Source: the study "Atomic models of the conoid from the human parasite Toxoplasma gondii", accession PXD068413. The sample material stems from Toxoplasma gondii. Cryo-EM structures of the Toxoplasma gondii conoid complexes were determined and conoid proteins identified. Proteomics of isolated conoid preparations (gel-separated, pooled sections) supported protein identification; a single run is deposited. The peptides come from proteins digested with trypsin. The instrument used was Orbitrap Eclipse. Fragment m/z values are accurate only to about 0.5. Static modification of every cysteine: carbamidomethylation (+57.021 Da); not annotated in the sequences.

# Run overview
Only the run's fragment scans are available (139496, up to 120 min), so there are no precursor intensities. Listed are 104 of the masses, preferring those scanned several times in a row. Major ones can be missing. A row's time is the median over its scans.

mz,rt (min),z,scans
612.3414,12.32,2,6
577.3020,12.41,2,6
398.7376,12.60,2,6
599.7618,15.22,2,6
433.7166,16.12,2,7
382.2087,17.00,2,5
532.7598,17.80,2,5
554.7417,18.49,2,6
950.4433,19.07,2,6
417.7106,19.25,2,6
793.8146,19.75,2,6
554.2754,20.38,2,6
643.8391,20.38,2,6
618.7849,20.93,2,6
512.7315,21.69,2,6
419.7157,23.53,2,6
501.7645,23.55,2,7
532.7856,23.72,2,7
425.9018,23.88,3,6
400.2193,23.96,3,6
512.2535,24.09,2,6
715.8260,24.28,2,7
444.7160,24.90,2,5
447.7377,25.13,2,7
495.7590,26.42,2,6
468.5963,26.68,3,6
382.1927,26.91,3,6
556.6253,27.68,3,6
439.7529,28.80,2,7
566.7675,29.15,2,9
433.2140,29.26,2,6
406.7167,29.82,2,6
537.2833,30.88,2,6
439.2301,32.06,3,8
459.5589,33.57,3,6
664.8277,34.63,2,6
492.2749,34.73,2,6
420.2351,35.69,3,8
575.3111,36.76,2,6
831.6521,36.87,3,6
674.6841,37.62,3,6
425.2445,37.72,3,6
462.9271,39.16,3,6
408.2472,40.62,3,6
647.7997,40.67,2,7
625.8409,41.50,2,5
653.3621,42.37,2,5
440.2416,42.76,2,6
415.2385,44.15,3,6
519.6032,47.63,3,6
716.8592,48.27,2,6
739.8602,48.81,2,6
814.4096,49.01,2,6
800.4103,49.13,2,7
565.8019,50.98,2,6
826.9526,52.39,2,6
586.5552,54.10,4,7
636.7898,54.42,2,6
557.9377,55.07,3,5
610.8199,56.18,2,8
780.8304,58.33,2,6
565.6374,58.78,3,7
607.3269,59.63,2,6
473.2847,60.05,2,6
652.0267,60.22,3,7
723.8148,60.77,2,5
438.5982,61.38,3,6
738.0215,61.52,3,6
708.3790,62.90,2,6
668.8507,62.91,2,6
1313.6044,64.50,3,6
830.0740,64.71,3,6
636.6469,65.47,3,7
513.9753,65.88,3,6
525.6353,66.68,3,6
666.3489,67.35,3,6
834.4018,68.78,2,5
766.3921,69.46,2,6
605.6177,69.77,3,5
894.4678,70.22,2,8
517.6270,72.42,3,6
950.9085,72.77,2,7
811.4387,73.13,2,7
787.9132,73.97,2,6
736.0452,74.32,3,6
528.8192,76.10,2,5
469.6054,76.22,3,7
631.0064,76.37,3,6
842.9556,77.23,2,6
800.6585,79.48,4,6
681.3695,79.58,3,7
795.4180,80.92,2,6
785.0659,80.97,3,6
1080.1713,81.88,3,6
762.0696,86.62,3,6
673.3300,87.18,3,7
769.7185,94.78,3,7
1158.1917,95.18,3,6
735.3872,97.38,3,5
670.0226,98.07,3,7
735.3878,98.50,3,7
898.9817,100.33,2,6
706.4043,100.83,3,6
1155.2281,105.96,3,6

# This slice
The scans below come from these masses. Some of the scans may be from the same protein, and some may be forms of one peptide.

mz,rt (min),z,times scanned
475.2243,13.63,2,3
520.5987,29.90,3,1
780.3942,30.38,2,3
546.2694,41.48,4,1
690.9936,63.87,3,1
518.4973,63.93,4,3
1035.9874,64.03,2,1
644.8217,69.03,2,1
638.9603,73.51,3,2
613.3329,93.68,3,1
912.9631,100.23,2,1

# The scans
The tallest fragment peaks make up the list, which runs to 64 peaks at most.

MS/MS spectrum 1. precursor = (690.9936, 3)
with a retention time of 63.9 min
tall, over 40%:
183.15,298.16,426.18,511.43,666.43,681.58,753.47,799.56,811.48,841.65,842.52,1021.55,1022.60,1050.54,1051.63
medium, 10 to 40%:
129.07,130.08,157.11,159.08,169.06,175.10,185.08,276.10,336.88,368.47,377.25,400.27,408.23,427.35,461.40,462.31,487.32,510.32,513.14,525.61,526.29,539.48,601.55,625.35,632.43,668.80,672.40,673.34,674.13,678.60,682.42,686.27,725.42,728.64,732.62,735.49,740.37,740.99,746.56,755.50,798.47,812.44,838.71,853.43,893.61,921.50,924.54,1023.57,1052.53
Peptide candidates: {"RHWWSPAEPLADYADEK": 0.99}
From: Bax inhibitor 1, related protein (TGME49_255895, S8F3E8)
Peak labels:
| m/z | ion |
|---|---|
| 159.08 | immonium W |
| 377.25 | b5++ |
| 461.40 | b7++ |
| 511.43 | y9++ |
| 625.35 | y5 |
| 666.43 | b4 or b11++ |
| 725.42 | a5 |
| 735.49 | b5-H2O |
| 740.37 | y6 |
| 753.47 | b5 |
| 811.48 | y7 |
| 812.44 | y7 iso1 |
| 921.50 | b7 |
| 924.54 | y8 |
| 1021.55 | y9 |
| 1022.60 | y9 iso1 |
| 1050.54 | b8 |
| 1051.63 | b8 iso1 |

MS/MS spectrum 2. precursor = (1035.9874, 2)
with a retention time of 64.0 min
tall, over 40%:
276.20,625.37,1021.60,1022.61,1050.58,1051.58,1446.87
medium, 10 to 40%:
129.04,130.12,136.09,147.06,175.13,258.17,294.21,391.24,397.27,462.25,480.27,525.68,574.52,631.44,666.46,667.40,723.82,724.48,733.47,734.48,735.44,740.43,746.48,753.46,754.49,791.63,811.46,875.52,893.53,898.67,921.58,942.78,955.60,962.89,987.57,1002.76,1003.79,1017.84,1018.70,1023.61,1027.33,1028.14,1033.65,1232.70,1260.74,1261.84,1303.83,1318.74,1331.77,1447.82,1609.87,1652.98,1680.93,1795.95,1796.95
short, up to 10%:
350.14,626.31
The same neutral mass as scan 1, at another charge and at about the same time. Recurring here: scan 1's b5, b7, b8, y5, y6, y7 and y9.
Peptide candidates: {"RHWWSPAEPLADYADEK": 0.99}
From: Bax inhibitor 1, related protein (TGME49_255895, S8F3E8)
Peak labels:
| m/z | ion |
|---|---|
| 136.09 | immonium Y |
| 147.06 | y1 |
| 276.20 | y2 |
| 294.21 | b2 |
| 391.24 | y3 |
| 462.25 | y4 |
| 480.27 | b3 |
| 574.52 | b9++ |
| 625.37 | y5 |
| 626.31 | y5 iso1 |
| 666.46 | b4 |
| 667.40 | b4 iso1 |
| 740.43 | y6 |
| 753.46 | b5 |
| 754.49 | b5 iso1 |
| 811.46 | y7 |
| 893.53 | a7 |
| 898.67 | b15++ |
| 921.58 | b7 |
| 1021.60 | y9 |
| 1027.33 | precursor-H2O++ |
| 1033.65 | b8-NH3 |
| 1050.58 | b8 |
| 1051.58 | b8 iso1 |
| 1232.70 | a10 |
| 1260.74 | b10 |
| 1261.84 | b10 iso1 |
| 1318.74 | y12 |
| 1331.77 | b11 |
| 1446.87 | b12 |
| 1447.82 | b12 iso1 |
| 1609.87 | b13 |
| 1680.93 | b14 |
| 1795.95 | b15 |
| 1796.95 | b15 iso1 |

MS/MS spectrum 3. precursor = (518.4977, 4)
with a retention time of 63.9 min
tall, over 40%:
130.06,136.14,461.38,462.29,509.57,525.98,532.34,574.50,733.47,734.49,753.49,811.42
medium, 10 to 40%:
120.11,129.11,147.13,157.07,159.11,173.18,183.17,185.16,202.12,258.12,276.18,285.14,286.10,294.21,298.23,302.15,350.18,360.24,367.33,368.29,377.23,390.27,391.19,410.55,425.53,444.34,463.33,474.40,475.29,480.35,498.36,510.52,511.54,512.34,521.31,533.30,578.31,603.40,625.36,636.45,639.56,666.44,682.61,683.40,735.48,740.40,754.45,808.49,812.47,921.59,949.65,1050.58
The same neutral mass as scan 2, in a different charge state and at about the same time. The peaks in common include scan 2's b7, b8, b9++, y1, y2, y5, y6 and y7.
Peptide candidates: {"RHWWSPAEPLADYADEK": 0.99}
From: Bax inhibitor 1, related protein (TGME49_255895, S8F3E8)
Peak labels:
| m/z | ion |
|---|---|
| 129.11 | a1 or y1-H2O |
| 136.14 | immonium Y |
| 147.13 | y1 |
| 159.11 | immonium W |
| 276.18 | y2 |
| 294.21 | b2 |
| 377.23 | b5++ |
| 461.38 | b7++ |
| 480.35 | b3 |
| 511.54 | y9++ |
| 525.98 | b8++ |
| 574.50 | b9++ |
| 625.36 | y5 |
| 666.44 | b4 or b11++ |
| 740.40 | y6 |
| 753.49 | b5 |
| 754.45 | b5 iso1 |
| 811.42 | y7 |
| 812.47 | y7 iso1 |
| 921.59 | b7 |
| 1050.58 | b8 |

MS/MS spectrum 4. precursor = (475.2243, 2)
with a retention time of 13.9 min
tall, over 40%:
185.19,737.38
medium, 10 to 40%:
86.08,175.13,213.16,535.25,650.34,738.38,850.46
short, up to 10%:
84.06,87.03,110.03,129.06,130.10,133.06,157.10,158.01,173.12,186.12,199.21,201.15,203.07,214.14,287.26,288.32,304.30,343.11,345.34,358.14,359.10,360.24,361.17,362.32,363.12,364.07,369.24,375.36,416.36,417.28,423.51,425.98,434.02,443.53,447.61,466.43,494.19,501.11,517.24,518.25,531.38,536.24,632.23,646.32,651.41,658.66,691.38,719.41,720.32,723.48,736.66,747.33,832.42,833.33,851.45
Peptide candidates: {"VLSDCAER": 0.99}
From: Bax inhibitor 1, related protein (TGME49_255895, S8F3E8)
Peak labels:
| m/z | ion |
|---|---|
| 86.08 | immonium L/I |
| 175.13 | y1 |
| 185.19 | a2 |
| 213.16 | b2 |
| 287.26 | y2-NH3 |
| 304.30 | y2 |
| 375.36 | y3 |
| 425.98 | y7++ |
| 466.43 | precursor-H2O++ |
| 535.25 | y4 |
| 536.24 | y4 iso1 |
| 650.34 | y5 |
| 651.41 | y5 iso1 |
| 720.32 | y6-NH3 |
| 737.38 | y6 |
| 738.38 | y6 iso1 |
| 747.33 | a7 |
| 832.42 | y7-H2O |
| 833.33 | y7-H2O iso1 |
| 850.46 | y7 |
| 851.45 | y7 iso1 |

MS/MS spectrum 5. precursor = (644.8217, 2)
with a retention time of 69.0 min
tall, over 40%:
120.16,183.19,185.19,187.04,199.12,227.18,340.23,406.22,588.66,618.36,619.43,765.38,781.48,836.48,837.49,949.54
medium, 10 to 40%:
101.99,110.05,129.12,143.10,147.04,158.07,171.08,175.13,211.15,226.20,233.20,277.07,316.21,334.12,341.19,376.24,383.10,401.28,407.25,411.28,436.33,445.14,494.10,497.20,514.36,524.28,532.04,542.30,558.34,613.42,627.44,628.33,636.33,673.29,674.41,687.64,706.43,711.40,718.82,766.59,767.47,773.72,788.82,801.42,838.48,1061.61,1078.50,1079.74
Peptide candidates: {"LPEIAFPDACR": 0.99}
From: RAP domain-containing protein (TGME49_290460, S8G8G0)
Peak labels:
| m/z | ion |
|---|---|
| 120.16 | immonium F |
| 158.07 | y1-NH3 |
| 175.13 | y1 |
| 183.19 | a2 |
| 211.15 | b2 |
| 340.23 | b3 |
| 406.22 | y3 |
| 436.33 | b4-NH3 |
| 524.28 | b5 |
| 588.66 | y10++ |
| 618.36 | y5 |
| 619.43 | y5 iso1 |
| 765.38 | y6 |
| 836.48 | y7 |
| 949.54 | y8 |
| 1078.50 | y9 |

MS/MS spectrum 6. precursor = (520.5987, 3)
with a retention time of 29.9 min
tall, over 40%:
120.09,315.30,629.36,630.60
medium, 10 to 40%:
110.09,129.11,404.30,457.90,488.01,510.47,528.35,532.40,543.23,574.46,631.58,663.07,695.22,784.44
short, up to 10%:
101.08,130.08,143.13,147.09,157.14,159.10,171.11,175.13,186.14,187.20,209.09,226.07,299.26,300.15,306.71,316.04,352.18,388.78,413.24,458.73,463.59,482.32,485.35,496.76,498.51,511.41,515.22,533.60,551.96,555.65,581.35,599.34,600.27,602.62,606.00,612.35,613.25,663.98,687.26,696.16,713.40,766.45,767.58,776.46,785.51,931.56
Peptide candidates: {"GKPSDLDAFPQQTR": 0.99}
From: Bax inhibitor 1, related protein (TGME49_255895, S8F3E8)
Peak labels:
| m/z | ion |
|---|---|
| 120.09 | immonium F |
| 157.14 | y1-H2O |
| 175.13 | y1 |
| 186.14 | b2 |
| 315.30 | y5++ |
| 388.78 | y6++ |
| 404.30 | y3 |
| 485.35 | b5 |
| 532.40 | y4 |
| 581.35 | b6-NH3 |
| 612.35 | y5-NH3 |
| 629.36 | y5 |
| 713.40 | b7 |
| 766.45 | b8-H2O |
| 776.46 | y6 |
| 784.44 | b8 |
| 785.51 | b8 iso1 |
| 931.56 | b9 |

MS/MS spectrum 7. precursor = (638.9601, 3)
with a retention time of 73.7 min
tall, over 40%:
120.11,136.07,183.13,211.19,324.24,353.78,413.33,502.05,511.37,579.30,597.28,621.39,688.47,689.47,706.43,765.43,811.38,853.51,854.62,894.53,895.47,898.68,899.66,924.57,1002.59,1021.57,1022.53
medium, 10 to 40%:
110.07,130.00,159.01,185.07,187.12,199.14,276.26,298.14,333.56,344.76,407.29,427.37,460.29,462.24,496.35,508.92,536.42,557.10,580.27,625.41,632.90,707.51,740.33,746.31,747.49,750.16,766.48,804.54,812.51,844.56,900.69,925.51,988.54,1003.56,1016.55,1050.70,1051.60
Against scan 1, the neutral mass is about 156.10 Da lighter. The peaks in common include scan 1's y5, y6, y7, y8, y9 and y9++. Shifted by that mass: scan 1's b5 to 597.28 (b4 here), b7 to 765.43 (b6 here), b8 to 894.53 (b7 here).
Peptide candidates: {"HWWSPAEPLADYADEK": 0.99}
From: Bax inhibitor 1, related protein (TGME49_255895, S8F3E8)
Peak labels:
| m/z | ion |
|---|---|
| 110.07 | immonium H |
| 136.07 | immonium Y |
| 276.26 | y2 |
| 324.24 | b2 |
| 462.24 | y4 |
| 496.35 | b8++ |
| 511.37 | y9++ |
| 579.30 | b4-H2O or b10-H2O++ |
| 597.28 | b4 |
| 625.41 | y5 |
| 740.33 | y6 |
| 747.49 | b6-H2O |
| 765.43 | b6 |
| 766.48 | b6 iso1 |
| 811.38 | y7 |
| 812.51 | y7 iso1 |
| 894.53 | b7 |
| 895.47 | b7 iso1 |
| 924.57 | y8 |
| 925.51 | y8 iso1 |
| 1021.57 | y9 |
| 1022.53 | y9 iso1 |

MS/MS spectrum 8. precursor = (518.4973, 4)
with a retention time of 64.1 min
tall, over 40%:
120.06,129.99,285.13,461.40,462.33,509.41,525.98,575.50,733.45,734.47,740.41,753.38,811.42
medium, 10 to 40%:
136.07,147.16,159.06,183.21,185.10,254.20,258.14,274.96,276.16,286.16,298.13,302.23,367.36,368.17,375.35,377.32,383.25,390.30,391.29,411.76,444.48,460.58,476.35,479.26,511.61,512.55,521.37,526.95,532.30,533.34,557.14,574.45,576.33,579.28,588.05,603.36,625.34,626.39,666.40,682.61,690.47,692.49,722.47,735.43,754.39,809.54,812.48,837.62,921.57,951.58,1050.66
The same neutral mass as scan 2, at another charge and at about the same time. Recurring here: scan 2's b8, b9++, y1, y3, y4, y5, y6 and y7.
Peptide candidates: {"RHWWSPAEPLADYADEK": 0.99}
From: Bax inhibitor 1, related protein (TGME49_255895, S8F3E8)
Peak labels:
| m/z | ion |
|---|---|
| 136.07 | immonium Y |
| 147.16 | y1 |
| 159.06 | immonium W |
| 391.29 | y3 |
| 461.40 | b7++ |
| 462.33 | y4 |
| 511.61 | y9++ |
| 525.98 | b8++ |
| 574.45 | b9++ |
| 625.34 | y5 |
| 626.39 | y5 iso1 |
| 666.40 | b4 |
| 740.41 | y6 |
| 753.38 | b5 |
| 754.39 | b5 iso1 |
| 811.42 | y7 |
| 812.48 | y7 iso1 |
| 921.57 | b7 |
| 1050.66 | b8 |

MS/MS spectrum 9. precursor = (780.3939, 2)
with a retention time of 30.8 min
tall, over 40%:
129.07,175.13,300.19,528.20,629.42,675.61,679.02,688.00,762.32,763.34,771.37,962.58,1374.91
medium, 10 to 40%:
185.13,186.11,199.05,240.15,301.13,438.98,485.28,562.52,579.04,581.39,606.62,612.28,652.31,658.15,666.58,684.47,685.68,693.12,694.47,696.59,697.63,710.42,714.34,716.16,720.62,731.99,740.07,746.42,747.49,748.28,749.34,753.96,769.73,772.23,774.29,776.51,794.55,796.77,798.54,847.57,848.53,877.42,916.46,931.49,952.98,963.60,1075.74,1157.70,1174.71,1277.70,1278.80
Same neutral mass as scan 6, in a different charge state. The peaks in common include that scan's b2, b5, b9, y1, y5 and y6.
Peptide candidates: {"GKPSDLDAFPQQTR": 0.99}
From: Bax inhibitor 1, related protein (TGME49_255895, S8F3E8)
Peak labels:
| m/z | ion |
|---|---|
| 175.13 | y1 |
| 186.11 | b2 |
| 485.28 | b5 |
| 579.04 | b11++ |
| 581.39 | b6-NH3 |
| 629.42 | y5 |
| 688.00 | y12++ |
| 771.37 | precursor-H2O++ |
| 776.51 | y6 |
| 847.57 | y7 |
| 931.49 | b9 |
| 962.58 | y8 |
| 963.60 | y8 iso1 |
| 1075.74 | y9 |
| 1277.70 | y11 |
| 1374.91 | y12 |

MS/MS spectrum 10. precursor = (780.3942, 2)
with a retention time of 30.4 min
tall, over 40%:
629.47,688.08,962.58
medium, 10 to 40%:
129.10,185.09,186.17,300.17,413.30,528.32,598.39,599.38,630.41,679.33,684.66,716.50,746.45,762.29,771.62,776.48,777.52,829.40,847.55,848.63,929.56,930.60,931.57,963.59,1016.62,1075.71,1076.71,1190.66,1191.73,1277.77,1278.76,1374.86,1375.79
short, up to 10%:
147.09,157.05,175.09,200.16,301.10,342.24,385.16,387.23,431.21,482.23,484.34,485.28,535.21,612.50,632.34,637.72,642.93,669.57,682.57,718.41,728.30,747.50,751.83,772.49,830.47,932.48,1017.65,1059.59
Same neutral mass as scan 6, at another charge and at about the same time. The peaks in common include scan 6's b2, b9, y1, y5 and y6.
Peptide candidates: {"GKPSDLDAFPQQTR": 0.99}
From: Bax inhibitor 1, related protein (TGME49_255895, S8F3E8)
Peak labels:
| m/z | ion |
|---|---|
| 175.09 | y1 |
| 186.17 | b2 |
| 342.24 | a4 |
| 387.23 | y3-NH3 |
| 598.39 | b6 |
| 612.50 | y5-NH3 |
| 629.47 | y5 |
| 630.41 | y5 iso1 |
| 642.93 | b12++ |
| 688.08 | y12++ |
| 771.62 | precursor-H2O++ |
| 776.48 | y6 |
| 777.52 | y6 iso1 |
| 847.55 | y7 |
| 848.63 | y7 iso1 |
| 931.57 | b9 |
| 932.48 | b9 iso1 |
| 962.58 | y8 |
| 963.59 | y8 iso1 |
| 1075.71 | y9 |
| 1076.71 | y9 iso1 |
| 1190.66 | y10 |
| 1277.77 | y11 |
| 1278.76 | y11 iso1 |
| 1374.86 | y12 |
| 1375.79 | y12 iso1 |

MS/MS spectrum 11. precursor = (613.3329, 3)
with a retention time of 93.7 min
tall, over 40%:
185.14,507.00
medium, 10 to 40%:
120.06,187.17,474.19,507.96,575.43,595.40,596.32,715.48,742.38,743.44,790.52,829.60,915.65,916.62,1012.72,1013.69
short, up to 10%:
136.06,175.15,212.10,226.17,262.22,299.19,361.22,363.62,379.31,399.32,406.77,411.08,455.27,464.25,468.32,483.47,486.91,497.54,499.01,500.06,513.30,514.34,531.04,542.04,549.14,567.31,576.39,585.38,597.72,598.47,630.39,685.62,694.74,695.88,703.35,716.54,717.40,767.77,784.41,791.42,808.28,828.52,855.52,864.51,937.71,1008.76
Peptide candidates: {"IANPSFLSAFSQTLVSR": 0.99}
From: RAP domain-containing protein (TGME49_290460, S8G8G0)
Peak labels:
| m/z | ion |
|---|---|
| 120.06 | immonium F |
| 175.15 | y1 |
| 185.14 | b2 |
| 262.22 | y2 |
| 299.19 | b3 |
| 361.22 | y3 |
| 379.31 | b4-NH3 |
| 406.77 | b8-H2O++ |
| 455.27 | a5 |
| 474.19 | y4 |
| 575.43 | y5 |
| 576.39 | y5 iso1 |
| 630.39 | b6 |
| 703.35 | y6 |
| 715.48 | a7 |
| 790.52 | y7 |
| 791.42 | y7 iso1 |

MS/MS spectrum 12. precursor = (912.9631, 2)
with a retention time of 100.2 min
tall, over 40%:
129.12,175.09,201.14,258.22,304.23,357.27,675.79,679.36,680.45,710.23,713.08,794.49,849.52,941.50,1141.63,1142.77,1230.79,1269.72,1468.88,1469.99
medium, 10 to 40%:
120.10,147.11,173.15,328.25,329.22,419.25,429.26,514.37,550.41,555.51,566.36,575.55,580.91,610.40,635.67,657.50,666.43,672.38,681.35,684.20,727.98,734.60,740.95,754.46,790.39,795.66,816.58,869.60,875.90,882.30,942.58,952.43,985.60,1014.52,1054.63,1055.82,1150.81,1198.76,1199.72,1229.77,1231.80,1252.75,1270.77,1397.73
Peptide candidates: {"SLGVAQQSLFDLFDER": 0.99}
From: RAP domain-containing protein (TGME49_290460, S8G8G0)
Peak labels:
| m/z | ion |
|---|---|
| 120.10 | immonium F |
| 173.15 | a2 |
| 175.09 | y1 |
| 201.14 | b2 |
| 258.22 | b3 |
| 304.23 | y2 |
| 357.27 | b4 |
| 419.25 | y3 |
| 566.36 | y4 |
| 635.67 | y10++ |
| 666.43 | b7-H2O |
| 679.36 | y5 |
| 794.49 | y6 |
| 869.60 | y15++ |
| 941.50 | y7 |
| 942.58 | y7 iso1 |
| 1054.63 | y8 |
| 1055.82 | y8 iso1 |
| 1141.63 | y9 |
| 1142.77 | y9 iso1 |
| 1269.72 | y10 |
| 1270.77 | y10 iso1 |
| 1397.73 | y11 |
| 1468.88 | y12 |
| 1469.99 | y12 iso1 |

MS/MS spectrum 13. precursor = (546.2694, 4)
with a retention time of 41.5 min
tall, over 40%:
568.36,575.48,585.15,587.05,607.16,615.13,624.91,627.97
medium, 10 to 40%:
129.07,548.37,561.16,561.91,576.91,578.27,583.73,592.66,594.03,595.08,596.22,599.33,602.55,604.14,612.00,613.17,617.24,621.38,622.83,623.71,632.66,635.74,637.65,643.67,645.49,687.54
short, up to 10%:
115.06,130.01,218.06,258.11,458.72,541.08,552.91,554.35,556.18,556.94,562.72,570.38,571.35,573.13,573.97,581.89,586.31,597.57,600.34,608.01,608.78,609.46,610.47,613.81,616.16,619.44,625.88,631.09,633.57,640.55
Peptide candidates: unidentified

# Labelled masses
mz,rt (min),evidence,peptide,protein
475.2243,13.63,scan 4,VLSDCAER,"Bax inhibitor 1, related protein (S8F3E8)"
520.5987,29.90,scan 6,GKPSDLDAFPQQTR,"Bax inhibitor 1, related protein (S8F3E8)"
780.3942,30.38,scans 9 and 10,GKPSDLDAFPQQTR,"Bax inhibitor 1, related protein (S8F3E8)"
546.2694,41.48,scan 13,no label,-
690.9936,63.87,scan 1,RHWWSPAEPLADYADEK,"Bax inhibitor 1, related protein (S8F3E8)"
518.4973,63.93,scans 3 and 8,RHWWSPAEPLADYADEK,"Bax inhibitor 1, related protein (S8F3E8)"
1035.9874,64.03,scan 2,RHWWSPAEPLADYADEK,"Bax inhibitor 1, related protein (S8F3E8)"
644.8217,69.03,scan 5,LPEIAFPDACR,RAP domain-containing protein (S8G8G0)
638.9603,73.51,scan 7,HWWSPAEPLADYADEK,"Bax inhibitor 1, related protein (S8F3E8)"
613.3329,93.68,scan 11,IANPSFLSAFSQTLVSR,RAP domain-containing protein (S8G8G0)
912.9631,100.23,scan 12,SLGVAQQSLFDLFDER,RAP domain-containing protein (S8G8G0)

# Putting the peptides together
- Scans 1, 2, 3, 4, 6, 7, 8, 9 and 10: 4 peptides of Bax inhibitor 1, related protein (TGME49_255895, S8F3E8). These scans cover residues 514-535 and 539-555 of its 556 residues.
- Scans 5, 11 and 12: 3 peptides of RAP domain-containing protein (TGME49_290460, S8G8G0). These scans cover residues 328-355 and 362-377 of its 611 residues.